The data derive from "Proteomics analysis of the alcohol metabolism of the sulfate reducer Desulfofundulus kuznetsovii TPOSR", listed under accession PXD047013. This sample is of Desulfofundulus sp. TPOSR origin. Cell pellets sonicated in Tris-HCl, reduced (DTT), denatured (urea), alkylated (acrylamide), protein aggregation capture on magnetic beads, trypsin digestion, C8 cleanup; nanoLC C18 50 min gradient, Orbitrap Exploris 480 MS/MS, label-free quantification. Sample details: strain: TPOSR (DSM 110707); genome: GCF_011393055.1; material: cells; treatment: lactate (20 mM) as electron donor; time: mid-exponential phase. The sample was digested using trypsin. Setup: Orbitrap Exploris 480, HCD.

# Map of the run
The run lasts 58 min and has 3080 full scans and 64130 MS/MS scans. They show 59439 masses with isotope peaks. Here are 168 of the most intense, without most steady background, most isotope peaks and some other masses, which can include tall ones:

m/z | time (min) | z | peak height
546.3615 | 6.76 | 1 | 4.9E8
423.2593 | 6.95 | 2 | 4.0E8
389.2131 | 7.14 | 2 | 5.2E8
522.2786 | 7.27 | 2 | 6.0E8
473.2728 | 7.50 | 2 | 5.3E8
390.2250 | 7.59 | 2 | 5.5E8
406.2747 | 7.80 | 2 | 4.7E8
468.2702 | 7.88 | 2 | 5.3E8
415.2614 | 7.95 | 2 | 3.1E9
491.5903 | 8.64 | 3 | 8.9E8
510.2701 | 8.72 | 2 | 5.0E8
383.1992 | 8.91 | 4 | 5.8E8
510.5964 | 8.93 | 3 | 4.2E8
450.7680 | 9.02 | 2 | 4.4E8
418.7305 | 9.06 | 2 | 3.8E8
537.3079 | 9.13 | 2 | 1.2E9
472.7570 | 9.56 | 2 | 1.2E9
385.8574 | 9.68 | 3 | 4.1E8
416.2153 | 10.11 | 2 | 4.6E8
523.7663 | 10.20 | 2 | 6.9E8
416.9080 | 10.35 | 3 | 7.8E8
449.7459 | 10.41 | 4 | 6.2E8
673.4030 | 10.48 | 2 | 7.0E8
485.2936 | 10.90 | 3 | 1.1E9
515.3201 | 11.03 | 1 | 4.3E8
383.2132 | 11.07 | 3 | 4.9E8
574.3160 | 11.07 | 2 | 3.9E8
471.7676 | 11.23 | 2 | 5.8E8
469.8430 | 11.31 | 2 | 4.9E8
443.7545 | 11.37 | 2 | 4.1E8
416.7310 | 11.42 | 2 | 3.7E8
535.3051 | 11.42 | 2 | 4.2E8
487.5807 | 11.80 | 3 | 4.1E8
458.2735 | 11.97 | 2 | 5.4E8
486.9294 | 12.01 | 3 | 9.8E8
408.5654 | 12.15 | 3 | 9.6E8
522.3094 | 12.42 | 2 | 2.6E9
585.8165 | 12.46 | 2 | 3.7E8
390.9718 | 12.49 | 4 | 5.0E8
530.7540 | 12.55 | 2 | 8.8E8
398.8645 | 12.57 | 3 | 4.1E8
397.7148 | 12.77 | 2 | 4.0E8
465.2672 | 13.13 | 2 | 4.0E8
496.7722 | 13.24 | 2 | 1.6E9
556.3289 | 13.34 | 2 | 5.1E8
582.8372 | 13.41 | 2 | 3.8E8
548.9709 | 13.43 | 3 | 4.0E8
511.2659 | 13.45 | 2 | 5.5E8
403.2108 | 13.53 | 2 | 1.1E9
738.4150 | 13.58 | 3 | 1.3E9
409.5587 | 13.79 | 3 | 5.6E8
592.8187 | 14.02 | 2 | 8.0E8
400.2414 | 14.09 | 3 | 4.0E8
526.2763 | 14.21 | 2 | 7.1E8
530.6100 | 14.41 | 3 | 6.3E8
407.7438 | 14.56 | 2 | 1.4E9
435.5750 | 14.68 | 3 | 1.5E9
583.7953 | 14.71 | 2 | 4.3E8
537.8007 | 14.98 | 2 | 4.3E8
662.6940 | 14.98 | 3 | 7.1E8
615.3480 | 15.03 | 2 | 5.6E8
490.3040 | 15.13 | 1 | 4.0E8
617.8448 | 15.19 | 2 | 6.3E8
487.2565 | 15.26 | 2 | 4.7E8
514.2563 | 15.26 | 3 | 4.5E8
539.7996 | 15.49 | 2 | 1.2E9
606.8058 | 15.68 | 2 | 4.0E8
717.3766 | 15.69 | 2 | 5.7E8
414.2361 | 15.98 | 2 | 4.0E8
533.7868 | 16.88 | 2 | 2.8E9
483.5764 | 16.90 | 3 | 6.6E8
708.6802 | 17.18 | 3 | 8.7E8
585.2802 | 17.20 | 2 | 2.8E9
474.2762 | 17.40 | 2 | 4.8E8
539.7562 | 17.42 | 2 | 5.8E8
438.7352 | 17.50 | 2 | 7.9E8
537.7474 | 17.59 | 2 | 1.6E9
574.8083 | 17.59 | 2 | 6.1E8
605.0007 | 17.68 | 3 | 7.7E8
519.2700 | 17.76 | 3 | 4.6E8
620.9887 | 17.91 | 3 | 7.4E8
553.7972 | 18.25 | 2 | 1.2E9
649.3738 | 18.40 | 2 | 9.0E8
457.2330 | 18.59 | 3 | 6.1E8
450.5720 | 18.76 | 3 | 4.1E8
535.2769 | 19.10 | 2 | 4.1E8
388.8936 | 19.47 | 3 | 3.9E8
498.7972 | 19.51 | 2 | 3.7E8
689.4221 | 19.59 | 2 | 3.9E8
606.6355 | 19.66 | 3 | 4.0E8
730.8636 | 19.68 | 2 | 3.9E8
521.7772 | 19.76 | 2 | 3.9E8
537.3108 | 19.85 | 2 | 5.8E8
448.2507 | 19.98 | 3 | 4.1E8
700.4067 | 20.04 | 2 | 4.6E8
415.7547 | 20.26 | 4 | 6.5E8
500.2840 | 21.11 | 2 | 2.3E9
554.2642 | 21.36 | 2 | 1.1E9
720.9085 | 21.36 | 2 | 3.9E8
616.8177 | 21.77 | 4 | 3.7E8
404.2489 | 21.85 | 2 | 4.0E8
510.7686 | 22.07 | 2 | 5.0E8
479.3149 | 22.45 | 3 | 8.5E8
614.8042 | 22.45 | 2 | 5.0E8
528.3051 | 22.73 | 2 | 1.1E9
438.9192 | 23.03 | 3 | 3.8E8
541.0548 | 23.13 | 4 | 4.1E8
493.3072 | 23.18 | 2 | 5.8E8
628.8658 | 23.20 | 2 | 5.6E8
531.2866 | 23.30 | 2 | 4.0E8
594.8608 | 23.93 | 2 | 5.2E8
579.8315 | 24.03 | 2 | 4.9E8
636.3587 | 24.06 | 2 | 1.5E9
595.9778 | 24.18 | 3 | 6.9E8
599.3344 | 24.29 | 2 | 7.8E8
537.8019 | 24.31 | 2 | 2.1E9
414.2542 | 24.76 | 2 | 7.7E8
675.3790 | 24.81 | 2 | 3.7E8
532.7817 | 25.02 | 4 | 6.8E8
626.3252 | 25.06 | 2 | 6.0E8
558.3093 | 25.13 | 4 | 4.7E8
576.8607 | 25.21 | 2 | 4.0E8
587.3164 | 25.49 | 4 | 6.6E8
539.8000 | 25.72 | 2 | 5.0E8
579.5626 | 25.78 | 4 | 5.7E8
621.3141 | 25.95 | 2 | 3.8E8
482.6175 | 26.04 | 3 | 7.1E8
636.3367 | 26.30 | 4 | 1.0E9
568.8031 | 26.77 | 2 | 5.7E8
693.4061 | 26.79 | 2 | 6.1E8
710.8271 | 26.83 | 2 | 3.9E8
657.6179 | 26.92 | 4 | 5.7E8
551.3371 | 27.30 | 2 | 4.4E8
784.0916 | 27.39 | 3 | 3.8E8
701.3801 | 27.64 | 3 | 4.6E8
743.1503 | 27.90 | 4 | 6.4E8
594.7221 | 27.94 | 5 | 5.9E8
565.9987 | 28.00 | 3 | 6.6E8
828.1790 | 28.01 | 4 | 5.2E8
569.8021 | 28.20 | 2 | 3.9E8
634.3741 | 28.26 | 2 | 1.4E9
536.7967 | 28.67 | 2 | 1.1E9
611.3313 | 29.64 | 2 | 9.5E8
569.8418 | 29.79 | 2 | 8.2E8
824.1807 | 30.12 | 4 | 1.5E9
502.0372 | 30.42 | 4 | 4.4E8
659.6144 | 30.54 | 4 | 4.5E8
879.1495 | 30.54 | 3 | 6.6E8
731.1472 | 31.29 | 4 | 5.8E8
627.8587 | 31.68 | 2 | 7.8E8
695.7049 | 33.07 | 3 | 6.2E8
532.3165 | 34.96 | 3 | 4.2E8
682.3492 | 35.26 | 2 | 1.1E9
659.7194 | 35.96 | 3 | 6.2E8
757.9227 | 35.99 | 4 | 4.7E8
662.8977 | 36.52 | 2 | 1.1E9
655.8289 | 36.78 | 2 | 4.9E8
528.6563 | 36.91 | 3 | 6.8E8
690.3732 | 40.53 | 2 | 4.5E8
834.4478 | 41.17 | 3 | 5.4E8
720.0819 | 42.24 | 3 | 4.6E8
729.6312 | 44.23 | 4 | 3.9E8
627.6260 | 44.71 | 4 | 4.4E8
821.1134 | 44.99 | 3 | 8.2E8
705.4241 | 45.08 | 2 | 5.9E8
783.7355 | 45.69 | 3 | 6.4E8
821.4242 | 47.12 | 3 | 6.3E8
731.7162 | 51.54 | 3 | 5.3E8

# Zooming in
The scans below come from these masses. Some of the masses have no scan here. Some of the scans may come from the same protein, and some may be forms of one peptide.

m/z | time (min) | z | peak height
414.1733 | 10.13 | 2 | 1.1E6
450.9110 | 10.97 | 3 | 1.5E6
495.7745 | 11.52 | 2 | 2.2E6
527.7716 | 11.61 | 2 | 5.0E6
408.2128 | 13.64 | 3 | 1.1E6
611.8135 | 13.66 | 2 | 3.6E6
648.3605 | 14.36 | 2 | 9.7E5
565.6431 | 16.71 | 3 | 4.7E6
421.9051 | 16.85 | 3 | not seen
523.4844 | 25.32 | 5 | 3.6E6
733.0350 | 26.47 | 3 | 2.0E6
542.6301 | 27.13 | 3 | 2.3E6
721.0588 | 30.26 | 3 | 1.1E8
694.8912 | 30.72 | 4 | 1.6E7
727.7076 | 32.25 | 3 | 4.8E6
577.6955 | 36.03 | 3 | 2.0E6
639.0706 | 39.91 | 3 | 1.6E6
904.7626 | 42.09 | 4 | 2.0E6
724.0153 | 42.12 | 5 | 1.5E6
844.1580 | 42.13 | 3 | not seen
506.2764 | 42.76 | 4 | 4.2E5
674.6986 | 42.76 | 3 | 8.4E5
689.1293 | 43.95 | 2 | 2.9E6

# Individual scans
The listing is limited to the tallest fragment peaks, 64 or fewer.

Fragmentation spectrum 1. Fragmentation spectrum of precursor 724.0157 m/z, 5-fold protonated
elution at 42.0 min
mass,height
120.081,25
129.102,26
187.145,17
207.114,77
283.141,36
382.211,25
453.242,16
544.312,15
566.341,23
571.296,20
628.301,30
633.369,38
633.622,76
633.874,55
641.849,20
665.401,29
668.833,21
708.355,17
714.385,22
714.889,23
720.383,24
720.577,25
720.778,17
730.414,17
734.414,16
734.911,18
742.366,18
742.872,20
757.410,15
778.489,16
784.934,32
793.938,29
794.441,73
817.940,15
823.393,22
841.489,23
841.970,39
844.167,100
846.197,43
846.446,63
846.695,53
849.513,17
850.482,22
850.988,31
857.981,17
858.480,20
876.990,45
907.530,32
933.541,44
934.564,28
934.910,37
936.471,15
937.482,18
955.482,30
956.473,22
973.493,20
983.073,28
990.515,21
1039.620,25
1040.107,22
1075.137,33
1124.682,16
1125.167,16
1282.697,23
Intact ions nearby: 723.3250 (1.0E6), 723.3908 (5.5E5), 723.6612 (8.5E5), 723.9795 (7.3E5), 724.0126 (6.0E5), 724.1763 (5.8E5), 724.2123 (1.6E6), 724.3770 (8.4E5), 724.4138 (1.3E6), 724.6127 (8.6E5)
Ranking: {"ITTVDNIDTIPGQVALVIALTGKPGHYGVKPTAQK": 0.90}
Source protein: Copper transport outer membrane protein, MctB (SAMN02745219_02225, A0A1M6I6Y3, Desulfofundulus thermosubterraneus)
Marked peaks: 844.167 -> y25(3+), 876.990 -> y17(2+), 933.541 -> y18(2+), 283.141 -> int PGQ, 1075.137 -> y21(2+), 784.934 -> y15(2+), 955.482 -> b9-H2O, 983.073 -> y19(2+), 129.102 -> y1-H2O, 382.211 -> int PGQV, 1039.620 -> y20(2+), 841.489 -> y16(2+), 1282.697 -> y12, 956.473 -> b9-NH3, 641.849 -> y12(2+), 973.493 -> b9, 734.911 -> y14(2+) M+1, 187.145 -> a2, 1124.682 -> y22(2+), 734.414 -> y14(2+), 544.312 -> y5, 757.410 -> b7

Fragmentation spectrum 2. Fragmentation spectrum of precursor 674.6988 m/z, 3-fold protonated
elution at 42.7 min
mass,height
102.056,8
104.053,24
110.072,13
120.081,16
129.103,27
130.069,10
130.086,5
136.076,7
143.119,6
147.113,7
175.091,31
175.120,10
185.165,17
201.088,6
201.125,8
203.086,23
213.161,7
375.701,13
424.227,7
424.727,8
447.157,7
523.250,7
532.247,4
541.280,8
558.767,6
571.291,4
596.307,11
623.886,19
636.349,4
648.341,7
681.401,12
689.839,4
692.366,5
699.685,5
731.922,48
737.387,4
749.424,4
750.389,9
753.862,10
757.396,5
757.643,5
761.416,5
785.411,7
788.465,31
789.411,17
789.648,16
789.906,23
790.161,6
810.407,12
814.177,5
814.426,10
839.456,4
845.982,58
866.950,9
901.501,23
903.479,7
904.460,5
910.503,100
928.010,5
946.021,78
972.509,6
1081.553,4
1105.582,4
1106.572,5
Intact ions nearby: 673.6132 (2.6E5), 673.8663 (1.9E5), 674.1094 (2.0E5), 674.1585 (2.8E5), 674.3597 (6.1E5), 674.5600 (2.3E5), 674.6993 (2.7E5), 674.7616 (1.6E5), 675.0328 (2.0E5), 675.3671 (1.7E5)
Ranking: {"MAEDLTDYLRELGIKVR": 0.99}
Source protein: UvrABC system protein B (uvrB, A0A1M6C369, Desulfofundulus thermosubterraneus)
Marked peaks: 910.503 -> y15(2+), 946.021 -> y16(2+), 845.982 -> y14(2+), 731.922 -> y12(2+), 788.465 -> y13(2+), 175.091 -> a2, 104.053 -> imm. M, 901.501 -> y15-H2O(2+), 203.086 -> b2, 623.886 -> y10(2+), 681.401 -> y11(2+), 175.120 -> y1, 102.056 -> imm. E, 136.076 -> imm. Y, 447.157 -> b4, 201.088 -> int AE

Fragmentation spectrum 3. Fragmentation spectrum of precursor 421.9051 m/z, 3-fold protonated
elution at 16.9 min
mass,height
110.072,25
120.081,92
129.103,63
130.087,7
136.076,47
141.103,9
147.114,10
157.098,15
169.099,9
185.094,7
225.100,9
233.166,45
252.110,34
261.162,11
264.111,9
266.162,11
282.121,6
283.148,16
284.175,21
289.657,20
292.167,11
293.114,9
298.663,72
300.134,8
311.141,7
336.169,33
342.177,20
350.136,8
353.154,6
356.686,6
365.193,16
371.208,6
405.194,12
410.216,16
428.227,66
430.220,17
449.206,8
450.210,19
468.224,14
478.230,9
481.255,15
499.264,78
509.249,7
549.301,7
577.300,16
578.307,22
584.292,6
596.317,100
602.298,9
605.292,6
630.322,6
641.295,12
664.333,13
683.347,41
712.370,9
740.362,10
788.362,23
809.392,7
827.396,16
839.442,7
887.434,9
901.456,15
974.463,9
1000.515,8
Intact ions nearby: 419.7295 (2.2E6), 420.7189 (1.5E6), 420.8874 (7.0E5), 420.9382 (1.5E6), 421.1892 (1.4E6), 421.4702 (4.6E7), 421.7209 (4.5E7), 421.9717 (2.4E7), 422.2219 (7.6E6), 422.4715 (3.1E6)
Ranking: none found
Part of the spectrum fits: IFYKYEGVSPAGSHK [z=4] - 147.114 -> y1, 261.162 -> b2, 428.227 -> y4, 499.264 -> y5, 596.317 -> y6, 683.347 -> y7, 839.442 -> y9, 1000.515 -> b8

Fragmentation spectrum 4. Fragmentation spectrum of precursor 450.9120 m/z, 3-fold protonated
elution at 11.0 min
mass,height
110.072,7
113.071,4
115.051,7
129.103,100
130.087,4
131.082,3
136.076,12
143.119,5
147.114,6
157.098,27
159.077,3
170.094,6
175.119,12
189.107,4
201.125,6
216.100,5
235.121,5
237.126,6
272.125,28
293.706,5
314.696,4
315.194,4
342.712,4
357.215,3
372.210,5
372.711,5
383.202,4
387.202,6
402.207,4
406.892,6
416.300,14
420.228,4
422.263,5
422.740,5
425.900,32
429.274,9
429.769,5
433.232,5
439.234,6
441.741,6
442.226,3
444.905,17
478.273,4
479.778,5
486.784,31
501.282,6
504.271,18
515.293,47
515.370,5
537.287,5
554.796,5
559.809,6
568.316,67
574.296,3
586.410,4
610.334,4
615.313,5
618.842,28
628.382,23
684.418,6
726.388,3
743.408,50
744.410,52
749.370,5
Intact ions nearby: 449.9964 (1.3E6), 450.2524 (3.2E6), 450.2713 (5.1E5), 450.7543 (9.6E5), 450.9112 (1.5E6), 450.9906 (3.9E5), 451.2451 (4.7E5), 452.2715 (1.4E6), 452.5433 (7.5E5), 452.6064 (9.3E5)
Ranking: {"GGTYDRDAVLRK": 0.99}
Source protein: UvrABC system protein B (uvrB, A0A1M6C369, Desulfofundulus thermosubterraneus)
Marked peaks: 129.103 -> y1-H2O, 568.316 -> y9(2+), 486.784 -> y8(2+), 618.842 -> y10(2+), 444.905 -> parent-H2O(3+), 416.300 -> y3, 136.076 -> imm. Y, 429.274 -> y7(2+), 115.051 -> b2, 147.114 -> y1, 684.418 -> y6-NH3, 559.809 -> y9-NH3(2+), 515.370 -> y4, 293.706 -> y5(2+), 216.100 -> b3, 610.334 -> y10-NH3(2+), 342.712 -> y6-NH3(2+), 586.410 -> y5, 478.273 -> y8-NH3(2+), 130.087 -> y1-NH3

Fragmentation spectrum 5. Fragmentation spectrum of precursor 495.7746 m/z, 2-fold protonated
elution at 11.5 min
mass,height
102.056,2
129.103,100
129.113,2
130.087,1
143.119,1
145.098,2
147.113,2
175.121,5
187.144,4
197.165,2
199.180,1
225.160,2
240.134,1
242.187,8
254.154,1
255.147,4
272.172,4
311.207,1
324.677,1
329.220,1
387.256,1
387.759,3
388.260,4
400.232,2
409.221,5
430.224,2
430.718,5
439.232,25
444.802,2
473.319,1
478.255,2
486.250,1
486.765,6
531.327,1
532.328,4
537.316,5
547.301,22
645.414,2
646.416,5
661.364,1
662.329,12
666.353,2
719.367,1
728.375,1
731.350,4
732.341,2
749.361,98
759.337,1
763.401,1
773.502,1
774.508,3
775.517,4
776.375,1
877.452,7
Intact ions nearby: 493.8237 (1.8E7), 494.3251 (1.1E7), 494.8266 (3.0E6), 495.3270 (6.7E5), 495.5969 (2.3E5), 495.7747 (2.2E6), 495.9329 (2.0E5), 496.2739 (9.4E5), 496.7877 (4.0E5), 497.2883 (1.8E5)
Ranking: {"LKSDFQPR": 0.99}
Source protein: UvrABC system protein B (uvrB, A0A1M6C369, Desulfofundulus thermosubterraneus)
Marked peaks: 749.361 -> y6, 439.232 -> y7(2+), 547.301 -> y4, 662.329 -> y5, 242.187 -> b2, 877.452 -> y7, 486.765 -> parent-H2O(2+), 430.718 -> y7-NH3(2+), 175.121 -> y1, 255.147 -> y2-NH3, 731.350 -> y6-H2O, 272.172 -> y2, 430.224 -> y7-H2O(2+), 732.341 -> y6-NH3, 225.160 -> b2-NH3, 400.232 -> y3, 129.113 -> imm. R, 329.220 -> b3, 311.207 -> b3-H2O

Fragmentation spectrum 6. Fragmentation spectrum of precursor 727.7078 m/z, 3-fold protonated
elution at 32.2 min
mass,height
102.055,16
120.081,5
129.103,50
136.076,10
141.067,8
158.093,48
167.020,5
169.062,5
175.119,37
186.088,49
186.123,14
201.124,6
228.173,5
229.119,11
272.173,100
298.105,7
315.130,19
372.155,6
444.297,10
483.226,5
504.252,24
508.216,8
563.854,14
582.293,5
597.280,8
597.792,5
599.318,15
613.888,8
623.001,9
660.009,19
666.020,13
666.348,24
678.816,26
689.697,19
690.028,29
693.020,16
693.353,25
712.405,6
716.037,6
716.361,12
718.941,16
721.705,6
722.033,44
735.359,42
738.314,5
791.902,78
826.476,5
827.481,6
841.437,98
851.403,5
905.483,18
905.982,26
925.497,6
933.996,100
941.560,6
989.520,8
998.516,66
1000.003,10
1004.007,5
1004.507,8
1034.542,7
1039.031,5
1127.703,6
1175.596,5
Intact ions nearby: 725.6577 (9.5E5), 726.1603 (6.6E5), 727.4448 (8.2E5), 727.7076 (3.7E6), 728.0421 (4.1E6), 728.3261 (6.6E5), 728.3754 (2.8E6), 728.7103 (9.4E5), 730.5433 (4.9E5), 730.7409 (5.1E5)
Ranking: {"NAEGKVILYADRITESMDR": 0.99}
Source protein: UvrABC system protein B (uvrB, A0A1M6C369, Desulfofundulus thermosubterraneus)
Marked peaks: 933.996 -> y16(2+), 841.437 -> y14(2+), 791.902 -> y13(2+), 998.516 -> y17(2+), 186.088 -> b2, 158.093 -> a2, 722.033 -> parent-NH3(3+), 735.359 -> y12(2+), 175.119 -> y1, 690.028 -> y18(3+) M+1, 905.982 -> y15(2+) M+1, 678.816 -> y11(2+), 504.252 -> y8(2+), 689.697 -> y18(3+), 315.130 -> b3, 905.483 -> y15(2+), 102.055 -> imm. E, 599.318 -> b6, 186.123 -> int GK, 136.076 -> imm. Y, 623.001 -> y16(3+), 508.216 -> y4, 597.280 -> y10(2+), 989.520 -> y17-H2O(2+), 1004.507 -> b18(2+) M+1, 298.105 -> b3-NH3, 721.705 -> parent-H2O(3+), 372.155 -> b4, 712.405 -> b7, 738.314 -> y6, 582.293 -> b6-NH3, 228.173 -> int KV, 1004.007 -> b18(2+), 169.062 -> b2-NH3, 851.403 -> y7, 483.226 -> b5-NH3

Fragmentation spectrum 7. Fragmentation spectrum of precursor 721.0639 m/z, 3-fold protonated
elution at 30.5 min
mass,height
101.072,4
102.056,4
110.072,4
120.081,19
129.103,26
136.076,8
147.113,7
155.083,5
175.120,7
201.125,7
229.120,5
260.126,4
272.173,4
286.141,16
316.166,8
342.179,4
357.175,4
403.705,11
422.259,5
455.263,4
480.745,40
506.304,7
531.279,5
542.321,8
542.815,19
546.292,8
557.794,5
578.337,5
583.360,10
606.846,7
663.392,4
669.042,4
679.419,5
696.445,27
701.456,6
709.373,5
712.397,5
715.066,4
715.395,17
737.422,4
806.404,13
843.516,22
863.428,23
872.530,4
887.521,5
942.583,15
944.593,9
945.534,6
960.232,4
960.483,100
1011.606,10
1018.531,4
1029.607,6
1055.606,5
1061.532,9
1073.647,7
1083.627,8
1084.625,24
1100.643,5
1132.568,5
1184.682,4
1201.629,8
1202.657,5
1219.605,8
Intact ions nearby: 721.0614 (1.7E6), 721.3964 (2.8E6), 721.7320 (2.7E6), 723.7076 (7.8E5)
Ranking: {"KINQVIFVSATPGPYELER": 0.99}
Source protein: UvrABC system protein B (uvrB, A0A1M6C369, Desulfofundulus thermosubterraneus)
Marked peaks: 960.483 -> y8, 480.745 -> y8(2+), 696.445 -> b6, 863.428 -> y7, 843.516 -> b7, 120.081 -> imm. F, 715.395 -> parent-NH3(3+), 942.583 -> b8, 806.404 -> y6, 403.705 -> y6(2+), 1011.606 -> b9-H2O, 583.360 -> b5, 1061.532 -> y9, 1219.605 -> y11, 542.321 -> b10-NH3(2+), 546.292 -> y4, 1083.627 -> b10-NH3, 136.076 -> imm. Y, 506.304 -> b9-H2O(2+), 175.120 -> y1, 1029.607 -> b9, 679.419 -> b6-NH3, 422.259 -> b7(2+), 1100.643 -> b10, 155.083 -> int PG, 1132.568 -> y10, 102.056 -> imm. E, 1184.682 -> b11-NH3, 260.126 -> int SAT, 455.263 -> int INQV, 342.179 -> int NQV, 101.072 -> imm. Q, 715.066 -> parent-H2O(3+)

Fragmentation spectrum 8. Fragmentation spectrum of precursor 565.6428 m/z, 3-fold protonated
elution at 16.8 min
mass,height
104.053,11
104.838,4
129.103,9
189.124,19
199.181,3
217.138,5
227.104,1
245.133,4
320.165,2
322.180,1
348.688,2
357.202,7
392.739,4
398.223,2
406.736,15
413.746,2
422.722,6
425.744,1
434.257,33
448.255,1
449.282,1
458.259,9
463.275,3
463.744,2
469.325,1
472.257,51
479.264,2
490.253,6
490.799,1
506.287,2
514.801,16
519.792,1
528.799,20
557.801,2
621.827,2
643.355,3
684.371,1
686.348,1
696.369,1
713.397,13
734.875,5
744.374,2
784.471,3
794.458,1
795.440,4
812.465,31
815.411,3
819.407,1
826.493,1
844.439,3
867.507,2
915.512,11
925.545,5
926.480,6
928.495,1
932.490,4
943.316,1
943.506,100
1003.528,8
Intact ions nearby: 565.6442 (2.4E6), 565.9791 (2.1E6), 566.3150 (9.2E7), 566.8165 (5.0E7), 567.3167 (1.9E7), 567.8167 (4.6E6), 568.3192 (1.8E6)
Ranking: {"LLPELDEGGKPADGKR": 0.90}
Source protein: Copper transport outer membrane protein, MctB (SAMN02745219_02225, A0A1M6I6Y3, Desulfofundulus thermosubterraneus)
Marked peaks: 490.253 -> y14(3+), 734.875 -> y14(2+), 643.355 -> y6, 199.181 -> a2, 621.827 -> y12(2+), 686.348 -> y13(2+), 322.180 -> y6(2+)
Likely co-fragmented peptide: KAIREDVMIG [z=2] - 189.124 -> y2, 320.165 -> y3, 469.325 -> b4, 713.397 -> b6, 812.465 -> b7, 819.407 -> y7, 932.490 -> y8, 943.506 -> b8, 1003.528 -> y9

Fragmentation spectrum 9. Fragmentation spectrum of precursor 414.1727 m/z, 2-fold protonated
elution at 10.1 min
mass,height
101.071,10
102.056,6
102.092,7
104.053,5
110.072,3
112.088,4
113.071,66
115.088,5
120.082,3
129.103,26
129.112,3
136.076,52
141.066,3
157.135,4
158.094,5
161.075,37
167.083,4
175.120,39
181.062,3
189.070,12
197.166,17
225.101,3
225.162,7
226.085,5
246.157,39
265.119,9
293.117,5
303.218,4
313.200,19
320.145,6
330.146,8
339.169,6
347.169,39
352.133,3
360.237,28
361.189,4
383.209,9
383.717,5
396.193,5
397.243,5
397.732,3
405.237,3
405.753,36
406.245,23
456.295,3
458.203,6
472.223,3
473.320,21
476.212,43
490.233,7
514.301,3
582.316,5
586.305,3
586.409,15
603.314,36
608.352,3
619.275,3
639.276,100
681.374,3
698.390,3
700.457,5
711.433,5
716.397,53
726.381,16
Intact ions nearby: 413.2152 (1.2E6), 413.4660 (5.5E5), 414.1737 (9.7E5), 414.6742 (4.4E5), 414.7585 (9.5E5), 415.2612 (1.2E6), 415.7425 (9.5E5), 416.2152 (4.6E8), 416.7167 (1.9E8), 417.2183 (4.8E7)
Ranking: {"GMYEGDR": 0.85}
Source protein: UvrABC system protein B (uvrB, A0A1M6C369, Desulfofundulus thermosubterraneus)
Marked peaks: 639.276 -> y5, 136.076 -> imm. Y, 476.212 -> y4, 347.169 -> y3, 175.120 -> y1, 161.075 -> a2, 189.070 -> b2, 330.146 -> y3-NH3, 102.056 -> imm. E, 320.145 -> y5(2+), 458.203 -> y4-H2O, 158.094 -> y1-NH3, 104.053 -> imm. M, 112.088 -> imm. R-NH3, 352.133 -> b3, 129.112 -> imm. R

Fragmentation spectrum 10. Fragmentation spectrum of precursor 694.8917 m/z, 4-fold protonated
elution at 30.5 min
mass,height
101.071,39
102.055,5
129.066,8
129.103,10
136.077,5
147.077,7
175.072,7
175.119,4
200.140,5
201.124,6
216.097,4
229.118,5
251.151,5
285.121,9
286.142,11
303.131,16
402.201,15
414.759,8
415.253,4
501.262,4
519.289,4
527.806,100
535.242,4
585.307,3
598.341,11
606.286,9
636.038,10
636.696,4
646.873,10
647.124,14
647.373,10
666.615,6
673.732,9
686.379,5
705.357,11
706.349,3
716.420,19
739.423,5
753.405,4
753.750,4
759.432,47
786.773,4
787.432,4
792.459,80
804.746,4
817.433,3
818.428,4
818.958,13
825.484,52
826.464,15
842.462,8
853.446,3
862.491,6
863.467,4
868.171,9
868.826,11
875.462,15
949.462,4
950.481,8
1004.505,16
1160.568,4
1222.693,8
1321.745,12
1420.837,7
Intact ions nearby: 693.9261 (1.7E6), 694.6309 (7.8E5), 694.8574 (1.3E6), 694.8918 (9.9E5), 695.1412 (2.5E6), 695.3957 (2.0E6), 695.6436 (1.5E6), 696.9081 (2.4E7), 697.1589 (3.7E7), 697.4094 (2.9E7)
Ranking: {"SSQVVEQIIRPTGLVDPELSVRPTR": 0.99}
Source protein: UvrABC system protein B (uvrB, A0A1M6C369, Desulfofundulus thermosubterraneus)
Marked peaks: 527.806 -> y9(2+), 792.459 -> y21(3+), 825.484 -> y22(3+), 759.432 -> y20(3+), 101.071 -> imm. Q, 716.420 -> y19(3+), 303.131 -> b3, 402.201 -> b4, 818.958 -> y15(2+), 598.341 -> y16(3+), 636.038 -> y17(3+), 285.121 -> b3-H2O, 673.732 -> y18(3+), 868.171 -> y23(3+), 414.759 -> y7(2+), 175.072 -> b2, 147.077 -> a2, 201.124 -> int LS, 229.118 -> int VE, 102.055 -> imm. E, 175.119 -> y1, 216.097 -> int SQ, 519.289 -> y9-NH3(2+), 853.446 -> b8-H2O

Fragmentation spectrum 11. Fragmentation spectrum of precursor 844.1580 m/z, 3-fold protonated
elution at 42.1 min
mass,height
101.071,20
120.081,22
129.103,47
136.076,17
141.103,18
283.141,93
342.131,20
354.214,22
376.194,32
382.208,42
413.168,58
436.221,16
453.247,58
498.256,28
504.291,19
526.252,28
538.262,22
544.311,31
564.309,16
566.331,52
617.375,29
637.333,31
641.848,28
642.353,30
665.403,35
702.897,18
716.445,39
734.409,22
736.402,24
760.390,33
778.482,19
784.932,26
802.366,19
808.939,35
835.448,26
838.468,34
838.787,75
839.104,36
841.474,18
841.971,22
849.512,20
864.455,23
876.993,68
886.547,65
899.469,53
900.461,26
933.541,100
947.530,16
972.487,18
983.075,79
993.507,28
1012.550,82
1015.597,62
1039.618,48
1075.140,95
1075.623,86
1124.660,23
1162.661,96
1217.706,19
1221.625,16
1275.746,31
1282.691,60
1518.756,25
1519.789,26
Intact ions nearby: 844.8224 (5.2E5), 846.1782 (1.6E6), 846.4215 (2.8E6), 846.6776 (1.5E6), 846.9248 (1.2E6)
Relative to scan 1, the neutral mass is about 1085.59 Da lighter. Recurring here: scan 1's y15(2+), y16(2+), y17(2+), y18(2+), y19(2+), y20(2+), y21(2+) and y22(2+).
Ranking: {"PGQVALVIALTGKPGHYGVKPTAQK": 0.90}
Source protein: Copper transport outer membrane protein, MctB (SAMN02745219_02225, A0A1M6I6Y3, Desulfofundulus thermosubterraneus)
Marked peaks: 933.541 -> y18(2+), 1075.140 -> y21(2+), 283.141 -> b3, 983.075 -> y19(2+), 876.993 -> y17(2+), 1282.691 -> y12, 453.247 -> b5, 566.331 -> b6, 1039.618 -> y20(2+), 129.103 -> y1-H2O, 382.208 -> b4, 665.403 -> b7, 838.468 -> parent-NH3(3+), 544.311 -> y5, 642.353 -> y12(2+) M+1, 641.848 -> y12(2+), 784.932 -> y15(2+), 1124.660 -> y22(2+), 354.214 -> a4, 841.971 -> y16(2+) M+1, 734.409 -> y14(2+), 101.071 -> imm. Q, 849.512 -> b9, 778.482 -> b8, 841.474 -> y16(2+), 136.076 -> imm. Y, 436.221 -> b5-NH3

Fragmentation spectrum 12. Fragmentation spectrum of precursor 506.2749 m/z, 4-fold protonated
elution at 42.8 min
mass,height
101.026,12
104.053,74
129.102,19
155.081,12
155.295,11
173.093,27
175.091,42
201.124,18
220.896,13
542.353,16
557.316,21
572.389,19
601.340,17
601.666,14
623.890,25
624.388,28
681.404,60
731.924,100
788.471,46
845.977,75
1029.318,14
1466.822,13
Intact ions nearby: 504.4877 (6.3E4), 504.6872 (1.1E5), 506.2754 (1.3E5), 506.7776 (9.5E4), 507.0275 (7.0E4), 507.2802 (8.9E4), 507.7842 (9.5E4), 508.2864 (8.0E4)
The same neutral mass as scan 2, at another charge and at about the same time. The peaks in common include that scan's y10(2+), y11(2+), y12(2+), y13(2+) and y14(2+).
Ranking: {"MAEDLTDYLRELGIKVR": 0.90}
Source protein: UvrABC system protein B (uvrB, A0A1M6C369, Desulfofundulus thermosubterraneus)
Marked peaks: 731.924 -> y12(2+), 845.977 -> y14(2+), 104.053 -> imm. M, 681.404 -> y11(2+), 788.471 -> y13(2+), 175.091 -> a2, 624.388 -> y10(2+) M+1, 623.890 -> y10(2+), 572.389 -> y5, 542.353 -> y9(2+)

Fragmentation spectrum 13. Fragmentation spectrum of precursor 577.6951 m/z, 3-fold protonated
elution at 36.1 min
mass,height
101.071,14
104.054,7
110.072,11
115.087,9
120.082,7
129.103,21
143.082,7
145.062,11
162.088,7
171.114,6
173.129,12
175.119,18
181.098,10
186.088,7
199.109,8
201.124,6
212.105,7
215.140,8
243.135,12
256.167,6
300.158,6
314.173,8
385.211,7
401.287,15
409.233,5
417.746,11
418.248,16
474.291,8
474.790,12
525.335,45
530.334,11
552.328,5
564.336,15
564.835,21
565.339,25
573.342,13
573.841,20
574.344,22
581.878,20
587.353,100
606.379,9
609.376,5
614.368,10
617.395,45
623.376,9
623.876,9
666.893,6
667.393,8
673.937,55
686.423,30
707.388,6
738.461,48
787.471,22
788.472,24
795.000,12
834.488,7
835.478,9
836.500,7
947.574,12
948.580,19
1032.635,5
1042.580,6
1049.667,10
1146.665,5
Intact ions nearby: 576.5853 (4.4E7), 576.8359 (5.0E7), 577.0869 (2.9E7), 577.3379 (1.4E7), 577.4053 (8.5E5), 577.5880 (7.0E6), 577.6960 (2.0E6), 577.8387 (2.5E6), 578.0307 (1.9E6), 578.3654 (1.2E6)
Ranking: {"AALELALPVVVINRPR": 0.90}
Source protein: Cobalt-precorrin 6A reductase (SAMN02745219_00949, A0A1M6DKD1, Desulfofundulus thermosubterraneus)
Marked peaks: 673.937 -> y12(2+), 738.461 -> y13(2+), 525.335 -> y9(2+), 617.395 -> y11(2+), 581.878 -> y10(2+), 175.119 -> y1, 795.000 -> y14(2+), 530.334 -> y14(3+), 1049.667 -> y9, 115.087 -> a2, 314.173 -> int ALE, 385.211 -> b4, 143.082 -> b2, 256.167 -> b3, 1032.635 -> y9-NH3

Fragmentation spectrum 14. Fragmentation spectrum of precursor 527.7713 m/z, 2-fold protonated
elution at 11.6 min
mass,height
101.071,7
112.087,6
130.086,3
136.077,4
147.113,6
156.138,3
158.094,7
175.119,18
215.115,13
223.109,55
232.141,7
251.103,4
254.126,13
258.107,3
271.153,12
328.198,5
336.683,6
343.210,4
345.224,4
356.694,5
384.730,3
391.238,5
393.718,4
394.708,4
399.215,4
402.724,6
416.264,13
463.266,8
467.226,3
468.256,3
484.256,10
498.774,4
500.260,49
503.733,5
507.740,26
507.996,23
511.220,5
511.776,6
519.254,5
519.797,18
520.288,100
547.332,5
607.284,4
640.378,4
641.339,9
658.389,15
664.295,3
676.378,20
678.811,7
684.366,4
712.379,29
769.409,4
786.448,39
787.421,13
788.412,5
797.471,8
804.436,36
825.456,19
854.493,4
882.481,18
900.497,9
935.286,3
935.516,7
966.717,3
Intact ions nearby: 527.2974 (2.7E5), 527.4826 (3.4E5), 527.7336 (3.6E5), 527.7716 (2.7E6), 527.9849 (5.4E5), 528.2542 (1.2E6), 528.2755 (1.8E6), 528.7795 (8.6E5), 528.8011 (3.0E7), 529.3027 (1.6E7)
Ranking: {"SYQERPFK": 0.99}
Source protein: UvrABC system protein B (uvrB, A0A1M6C369, Desulfofundulus thermosubterraneus)
Marked peaks: 223.109 -> a2, 804.436 -> y6, 676.378 -> y5, 787.421 -> y6-NH3, 484.256 -> y7(2+), 101.071 -> imm. Q, 112.087 -> imm. R-NH3, 402.724 -> y6(2+), 147.113 -> y1, 547.332 -> y4, 519.254 -> parent-NH3(2+), 391.238 -> y3, 393.718 -> y6-H2O(2+), 251.103 -> b2, 136.077 -> imm. Y, 130.086 -> y1-NH3, 664.295 -> b5

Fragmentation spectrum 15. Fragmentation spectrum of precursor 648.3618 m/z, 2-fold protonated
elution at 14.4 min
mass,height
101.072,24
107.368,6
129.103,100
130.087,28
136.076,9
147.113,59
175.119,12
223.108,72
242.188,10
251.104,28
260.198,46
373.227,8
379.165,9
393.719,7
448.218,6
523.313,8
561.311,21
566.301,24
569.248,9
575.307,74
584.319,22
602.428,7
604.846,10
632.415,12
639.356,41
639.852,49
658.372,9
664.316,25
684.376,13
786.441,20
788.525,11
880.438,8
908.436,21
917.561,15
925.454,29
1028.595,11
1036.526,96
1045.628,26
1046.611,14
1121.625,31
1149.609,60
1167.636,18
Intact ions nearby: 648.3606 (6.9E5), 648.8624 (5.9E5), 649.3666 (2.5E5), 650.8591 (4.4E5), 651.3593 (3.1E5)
Against scan 14, the neutral mass is about 241.18 Da heavier. The peaks in common include that scan's b2 and y1. Moved by the same mass, divided by the ion's charge: that scan's y3 to 632.415 (y5 here), y4 to 788.525 (y6 here), y5 to 917.561 (y7 here), y6 to 1045.628 (y8 here), y6(2+) to 523.313 (y8(2+) here).
Ranking: {"SYQERPFKLK": 0.99}
Source protein: UvrABC system protein B (uvrB, A0A1M6C369, Desulfofundulus thermosubterraneus)
Marked peaks: 129.103 -> y1-H2O, 1036.526 -> b8, 575.307 -> b9(2+), 223.108 -> a2, 1149.609 -> b9, 147.113 -> y1, 639.852 -> parent-NH3(2+), 260.198 -> y2, 639.356 -> parent-H2O(2+), 130.087 -> y1-NH3, 251.104 -> b2, 1045.628 -> y8, 664.316 -> b5, 566.301 -> b9-H2O(2+), 101.072 -> imm. Q, 908.436 -> b7, 917.561 -> y7, 632.415 -> y5, 1028.595 -> y8-NH3, 788.525 -> y6, 242.188 -> y2-H2O, 604.846 -> y9(2+), 136.076 -> imm. Y, 379.165 -> b3, 880.438 -> a7, 523.313 -> y8(2+), 373.227 -> int PFK

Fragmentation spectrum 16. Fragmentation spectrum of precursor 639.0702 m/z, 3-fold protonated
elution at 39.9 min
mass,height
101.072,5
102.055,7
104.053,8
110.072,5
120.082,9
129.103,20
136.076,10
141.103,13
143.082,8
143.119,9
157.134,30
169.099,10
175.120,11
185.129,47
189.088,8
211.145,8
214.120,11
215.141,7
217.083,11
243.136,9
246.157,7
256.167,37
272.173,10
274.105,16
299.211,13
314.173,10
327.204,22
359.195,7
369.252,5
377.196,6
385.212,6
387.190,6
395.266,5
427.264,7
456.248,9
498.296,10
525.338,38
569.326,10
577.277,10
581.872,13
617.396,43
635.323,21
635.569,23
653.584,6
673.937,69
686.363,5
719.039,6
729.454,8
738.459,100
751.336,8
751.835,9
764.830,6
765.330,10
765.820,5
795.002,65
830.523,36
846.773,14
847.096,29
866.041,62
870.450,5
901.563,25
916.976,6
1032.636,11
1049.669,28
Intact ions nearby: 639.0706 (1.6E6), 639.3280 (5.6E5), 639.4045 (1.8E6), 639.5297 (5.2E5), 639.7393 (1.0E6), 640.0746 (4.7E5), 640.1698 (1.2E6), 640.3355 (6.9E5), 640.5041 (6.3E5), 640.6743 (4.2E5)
Compared with scan 13, this peptide measures about 184.13 Da heavier. Recurring here: that scan's y1, y9, y9(2+), y10(2+), y11(2+), y12(2+), y13(2+) and y14(2+). Moved by the same mass: that scan's b2 to 327.204 (b4 here), b4 to 569.326 (b6 here).
Ranking: {"IAAALELALPVVVINRPR": 0.99}
Source protein: Cobalt-precorrin 6A reductase (SAMN02745219_00949, A0A1M6DKD1, Desulfofundulus thermosubterraneus)
Marked peaks: 738.459 -> y13(2+), 673.937 -> y12(2+), 795.002 -> y14(2+), 866.041 -> y16(2+), 185.129 -> b2, 617.396 -> y11(2+), 525.338 -> y9(2+), 256.167 -> b3, 830.523 -> y15(2+), 157.134 -> a2, 1049.669 -> y9, 901.563 -> y17(2+), 327.204 -> b4, 299.211 -> a4, 581.872 -> y10(2+), 175.120 -> y1, 214.120 -> int AAA, 1032.636 -> y9-NH3, 569.326 -> b6, 314.173 -> int ALE, 272.173 -> y2, 243.136 -> int LE, 729.454 -> y13-H2O(2+), 143.082 -> int AA, 211.145 -> int LP, 215.141 -> int LE-CO, 102.055 -> imm. E, 385.212 -> int AALE, 395.266 -> int LALP

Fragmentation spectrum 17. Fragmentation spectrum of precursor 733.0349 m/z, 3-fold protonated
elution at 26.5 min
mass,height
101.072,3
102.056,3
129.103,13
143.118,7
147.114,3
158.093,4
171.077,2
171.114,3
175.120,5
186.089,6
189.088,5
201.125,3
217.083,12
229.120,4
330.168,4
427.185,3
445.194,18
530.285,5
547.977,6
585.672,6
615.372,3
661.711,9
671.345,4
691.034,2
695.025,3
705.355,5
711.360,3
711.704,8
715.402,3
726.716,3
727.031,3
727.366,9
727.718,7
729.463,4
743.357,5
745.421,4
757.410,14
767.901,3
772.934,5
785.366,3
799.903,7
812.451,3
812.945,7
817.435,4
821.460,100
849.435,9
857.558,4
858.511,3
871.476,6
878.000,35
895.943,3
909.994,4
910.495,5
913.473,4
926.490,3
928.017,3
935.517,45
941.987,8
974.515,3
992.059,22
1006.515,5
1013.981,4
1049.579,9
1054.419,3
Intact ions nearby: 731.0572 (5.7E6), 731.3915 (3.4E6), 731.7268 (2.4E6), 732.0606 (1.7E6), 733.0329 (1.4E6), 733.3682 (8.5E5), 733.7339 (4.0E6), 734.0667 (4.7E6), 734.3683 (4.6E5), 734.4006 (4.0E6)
Compared with scan 6, the neutral mass is about 15.98 Da heavier. Recurring here: scan 6's b2 and y1. Shifted by that mass, divided by the ion's charge: that scan's y12(2+) to 743.357, y13(2+) to 799.903, y14(2+) to 849.435, y15(2+) to 913.473, y16(2+) to 941.987.
Ranking: {"NAEGKVILYADRITESM[Oxidation]DR": 0.90}
Source protein: UvrABC system protein B (uvrB, A0A1M6C369, Desulfofundulus thermosubterraneus)
Marked peaks: 727.366 -> parent-NH3(3+), 849.435 -> y14(2+), 941.987 -> y16(2+), 711.704 -> parent-CH4SO(3+), 799.903 -> y13(2+), 186.089 -> b2, 772.934 -> b14(2+), 175.120 -> y1, 1006.515 -> y17(2+), 743.357 -> y12(2+), 910.495 -> y16-CH4SO(2+) M+1, 913.473 -> y15(2+), 158.093 -> a2, 909.994 -> y16-CH4SO(2+), 671.345 -> y17(3+), 817.435 -> y14-CH4SO(2+), 102.056 -> imm. E, 767.901 -> y13-CH4SO(2+), 695.025 -> y18(3+), 974.515 -> y17-CH4SO(2+), 711.360 -> y12-CH4SO(2+), 727.031 -> parent-H2O(3+)
Likely co-fragmented peptide: TDIDLPWERTDKAEILRK [z=3] - 147.114 -> y1, 217.083 -> b2, 330.168 -> b3, 445.194 -> b4, 729.463 -> y6, 857.558 -> y7

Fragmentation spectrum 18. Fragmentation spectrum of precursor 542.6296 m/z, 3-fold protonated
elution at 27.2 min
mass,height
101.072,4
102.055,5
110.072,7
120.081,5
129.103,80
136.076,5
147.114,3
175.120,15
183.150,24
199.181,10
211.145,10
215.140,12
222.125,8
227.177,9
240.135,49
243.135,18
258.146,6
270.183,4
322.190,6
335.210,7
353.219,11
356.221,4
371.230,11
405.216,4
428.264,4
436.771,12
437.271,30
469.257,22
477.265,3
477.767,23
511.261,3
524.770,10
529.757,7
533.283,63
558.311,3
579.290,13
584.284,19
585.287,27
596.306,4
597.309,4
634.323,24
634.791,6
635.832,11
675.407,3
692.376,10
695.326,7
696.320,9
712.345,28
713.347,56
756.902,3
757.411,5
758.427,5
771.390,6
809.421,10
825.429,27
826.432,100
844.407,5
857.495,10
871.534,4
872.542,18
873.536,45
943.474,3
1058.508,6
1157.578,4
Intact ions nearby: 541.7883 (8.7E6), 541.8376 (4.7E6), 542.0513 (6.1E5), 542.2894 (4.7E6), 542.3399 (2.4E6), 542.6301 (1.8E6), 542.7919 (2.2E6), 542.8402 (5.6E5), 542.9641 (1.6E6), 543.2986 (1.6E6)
Ranking: {"IELLVDATHPYAQR": 0.99}
Source protein: Cobalt-precorrin 6A reductase (SAMN02745219_00949, A0A1M6DKD1, Desulfofundulus thermosubterraneus)
Marked peaks: 243.135 -> b2, 175.120 -> y1, 579.290 -> y10(2+), 215.140 -> a2, 635.832 -> y11(2+), 692.376 -> y12(2+), 529.757 -> y9(2+), 110.072 -> imm. H, 1058.508 -> y9, 771.390 -> y6, 136.076 -> imm. Y, 102.055 -> imm. E, 356.221 -> b3, 101.072 -> imm. Q, 1157.578 -> y10, 756.902 -> y13(2+), 943.474 -> y8

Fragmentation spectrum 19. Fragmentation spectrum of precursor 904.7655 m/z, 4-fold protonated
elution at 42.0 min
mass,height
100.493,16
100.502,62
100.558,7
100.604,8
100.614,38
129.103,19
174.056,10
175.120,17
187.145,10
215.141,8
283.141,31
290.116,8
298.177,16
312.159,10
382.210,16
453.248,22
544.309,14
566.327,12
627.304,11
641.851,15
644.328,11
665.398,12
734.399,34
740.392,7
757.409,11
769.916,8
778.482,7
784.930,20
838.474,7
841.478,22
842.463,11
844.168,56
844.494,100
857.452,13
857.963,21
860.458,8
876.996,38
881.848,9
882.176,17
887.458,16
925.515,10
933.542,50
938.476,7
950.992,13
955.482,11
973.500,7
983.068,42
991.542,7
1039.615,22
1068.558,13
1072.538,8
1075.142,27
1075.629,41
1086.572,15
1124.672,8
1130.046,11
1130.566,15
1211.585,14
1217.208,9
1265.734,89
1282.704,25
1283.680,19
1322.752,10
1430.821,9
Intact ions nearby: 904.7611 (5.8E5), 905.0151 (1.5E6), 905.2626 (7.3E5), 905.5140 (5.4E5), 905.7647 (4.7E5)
Same neutral mass as scan 1, in a different charge state and at about the same time. Shared peaks include that scan's y16(2+), y17(2+), y18(2+), y19(2+), y20(2+), y21(2+), y22(2+) and y25(3+).
Ranking: {"ITTVDNIDTIPGQVALVIALTGKPGHYGVKPTAQK": 0.99}
Source protein: Copper transport outer membrane protein, MctB (SAMN02745219_02225, A0A1M6I6Y3, Desulfofundulus thermosubterraneus)
Marked peaks: 1265.734 -> y25(2+), 844.168 -> y25(3+), 933.542 -> y18(2+), 983.068 -> y19(2+), 876.996 -> y17(2+), 734.399 -> y14(2+), 283.141 -> int PGQ, 1075.142 -> y21(2+), 1282.704 -> y12, 841.478 -> y16(2+), 1039.615 -> y20(2+), 453.248 -> int PGQVA, 784.930 -> y15(2+), 129.103 -> y1-H2O, 882.176 -> y26(3+) M+1, 298.177 -> b3-H2O, 382.210 -> int PGQV, 1086.572 -> b10, 641.851 -> y12(2+), 544.309 -> y5, 1068.558 -> b10-H2O, 627.304 -> b6-NH3, 955.482 -> b9-H2O, 757.409 -> b7, 644.328 -> b6, 187.145 -> a2, 1217.208 -> y24(2+), 881.848 -> y26(3+), 1124.672 -> y22(2+), 215.141 -> b2, 973.500 -> b9, 740.392 -> b7-NH3, 991.542 -> y9

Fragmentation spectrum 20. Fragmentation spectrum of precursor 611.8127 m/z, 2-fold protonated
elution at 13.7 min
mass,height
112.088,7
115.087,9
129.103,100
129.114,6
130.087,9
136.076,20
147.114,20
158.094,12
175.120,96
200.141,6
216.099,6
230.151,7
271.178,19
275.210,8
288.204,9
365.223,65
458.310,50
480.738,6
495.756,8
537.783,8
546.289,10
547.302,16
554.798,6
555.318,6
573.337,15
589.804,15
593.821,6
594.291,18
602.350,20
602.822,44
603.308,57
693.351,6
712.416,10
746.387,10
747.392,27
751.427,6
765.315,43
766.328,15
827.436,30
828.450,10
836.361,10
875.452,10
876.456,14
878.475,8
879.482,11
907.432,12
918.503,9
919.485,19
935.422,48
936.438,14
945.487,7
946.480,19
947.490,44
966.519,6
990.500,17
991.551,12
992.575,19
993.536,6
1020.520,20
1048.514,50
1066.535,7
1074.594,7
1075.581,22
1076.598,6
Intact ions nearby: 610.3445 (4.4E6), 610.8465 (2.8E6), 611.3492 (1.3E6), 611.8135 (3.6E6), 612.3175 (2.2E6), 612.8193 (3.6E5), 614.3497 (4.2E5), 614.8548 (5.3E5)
Against scan 4, the neutral mass is about 128.10 Da lighter. Recurring here: that scan's b3. Shifted by that mass, divided by the ion's charge: scan 4's y3 to 288.204 (y2 here), y5 to 458.310 (y4 here), y7(2+) to 365.223 (y6(2+) here), y10(2+) to 554.798 (y9(2+) here).
Ranking: {"GGTYDRDAVLR": 0.99}
Source protein: UvrABC system protein B (uvrB, A0A1M6C369, Desulfofundulus thermosubterraneus)
Marked peaks: 175.120 -> y1, 365.223 -> y6(2+), 1048.514 -> b10, 458.310 -> y4, 935.422 -> b9, 765.315 -> b7, 827.436 -> y7-NH3, 136.076 -> imm. Y, 1020.520 -> a10, 271.178 -> y2-NH3, 990.500 -> y8-NH3, 573.337 -> y5, 907.432 -> a9, 158.094 -> y1-NH3, 712.416 -> y6-NH3, 836.361 -> b8, 288.204 -> y2, 495.756 -> y8-NH3(2+), 112.088 -> imm. R-NH3, 216.099 -> b3, 554.798 -> y9(2+), 129.114 -> imm. R

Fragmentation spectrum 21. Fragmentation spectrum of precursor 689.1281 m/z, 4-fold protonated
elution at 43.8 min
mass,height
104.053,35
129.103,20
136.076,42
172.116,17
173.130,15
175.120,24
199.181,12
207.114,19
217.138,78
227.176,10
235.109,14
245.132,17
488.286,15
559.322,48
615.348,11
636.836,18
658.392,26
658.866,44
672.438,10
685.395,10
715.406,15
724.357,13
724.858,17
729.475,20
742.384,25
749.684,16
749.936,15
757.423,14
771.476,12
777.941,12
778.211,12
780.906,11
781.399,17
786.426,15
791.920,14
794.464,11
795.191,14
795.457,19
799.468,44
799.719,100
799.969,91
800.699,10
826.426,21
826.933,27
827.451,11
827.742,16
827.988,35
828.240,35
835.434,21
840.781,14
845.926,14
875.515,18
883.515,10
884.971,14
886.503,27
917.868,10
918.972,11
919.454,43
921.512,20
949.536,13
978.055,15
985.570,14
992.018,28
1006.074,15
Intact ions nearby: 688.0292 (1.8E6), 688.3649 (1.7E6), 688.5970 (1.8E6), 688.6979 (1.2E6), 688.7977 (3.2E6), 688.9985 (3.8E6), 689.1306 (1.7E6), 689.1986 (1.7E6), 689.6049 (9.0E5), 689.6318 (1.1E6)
Ranking: {"GKLNGM[Oxidation]AMRVPTPNVSVVDLVAELAR": 0.90}
Marked peaks: 559.322 -> y5, 104.053 -> imm. M, 992.018 -> b19(2+), 826.933 -> b16-H2O(2+) M+1, 886.503 -> y8, 658.392 -> y6, 742.384 -> b14(2+), 175.120 -> y1, 835.434 -> b16(2+), 826.426 -> b16-H2O(2+), 636.836 -> b12(2+), 488.286 -> y4, 791.920 -> b15(2+), 884.971 -> b17(2+), 985.570 -> y9, 771.476 -> y7

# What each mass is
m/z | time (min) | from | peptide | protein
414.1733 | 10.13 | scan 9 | GMYEGDR | uvrB
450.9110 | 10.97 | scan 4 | GGTYDRDAVLRK | uvrB
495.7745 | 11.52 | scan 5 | LKSDFQPR | uvrB
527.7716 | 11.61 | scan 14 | SYQERPFK | uvrB
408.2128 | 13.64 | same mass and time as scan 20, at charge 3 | GGTYDRDAVLR | uvrB
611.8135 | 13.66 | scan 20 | GGTYDRDAVLR | uvrB
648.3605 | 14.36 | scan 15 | SYQERPFKLK | uvrB
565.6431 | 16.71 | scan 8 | LLPELDEGGKPADGKR | Copper transport outer membrane protein, MctB (A0A1M6I6Y3)
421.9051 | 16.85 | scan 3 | not assigned | -
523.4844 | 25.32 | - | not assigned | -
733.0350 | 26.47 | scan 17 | NAEGKVILYADRITESM[Oxidation]DR | uvrB
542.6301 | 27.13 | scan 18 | IELLVDATHPYAQR | Cobalt-precorrin 6A reductase (A0A1M6DKD1)
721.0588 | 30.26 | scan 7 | KINQVIFVSATPGPYELER | uvrB
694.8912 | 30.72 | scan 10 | SSQVVEQIIRPTGLVDPELSVRPTR | uvrB
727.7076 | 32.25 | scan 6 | NAEGKVILYADRITESMDR | uvrB
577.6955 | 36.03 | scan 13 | AALELALPVVVINRPR | Cobalt-precorrin 6A reductase (A0A1M6DKD1)
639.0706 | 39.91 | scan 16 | IAAALELALPVVVINRPR | Cobalt-precorrin 6A reductase (A0A1M6DKD1)
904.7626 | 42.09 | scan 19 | ITTVDNIDTIPGQVALVIALTGKPGHYGVKPTAQK | Copper transport outer membrane protein, MctB (A0A1M6I6Y3)
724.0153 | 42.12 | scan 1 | ITTVDNIDTIPGQVALVIALTGKPGHYGVKPTAQK | Copper transport outer membrane protein, MctB (A0A1M6I6Y3)
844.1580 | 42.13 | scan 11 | PGQVALVIALTGKPGHYGVKPTAQK | Copper transport outer membrane protein, MctB (A0A1M6I6Y3)
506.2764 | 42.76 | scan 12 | MAEDLTDYLRELGIKVR | uvrB
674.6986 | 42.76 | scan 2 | MAEDLTDYLRELGIKVR | uvrB
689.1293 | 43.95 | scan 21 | GKLNGM[Oxidation]AMRVPTPNVSVVDLVAELAR | -

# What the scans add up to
- Scans 1, 8, 11 and 19: 3 peptides of Copper transport outer membrane protein, MctB (SAMN02745219_02225, A0A1M6I6Y3, Desulfofundulus thermosubterraneus). These scans cover residues 249-299 of its 309 residues.
- Scans 2, 4, 5, 6, 7, 9, 10, 12, 14, 15, 17 and 20: 10 peptides of UvrABC system protein B (uvrB, A0A1M6C369, Desulfofundulus thermosubterraneus). These scans cover residues 2-17, 167-178, 352-358, 388-431, 460-476 and 547-565 of its 680 residues.
- Scans 13, 16 and 18: 3 peptides of Cobalt-precorrin 6A reductase (SAMN02745219_00949, A0A1M6DKD1, Desulfofundulus thermosubterraneus). These scans cover residues 64-77 and 215-232 of its 257 residues.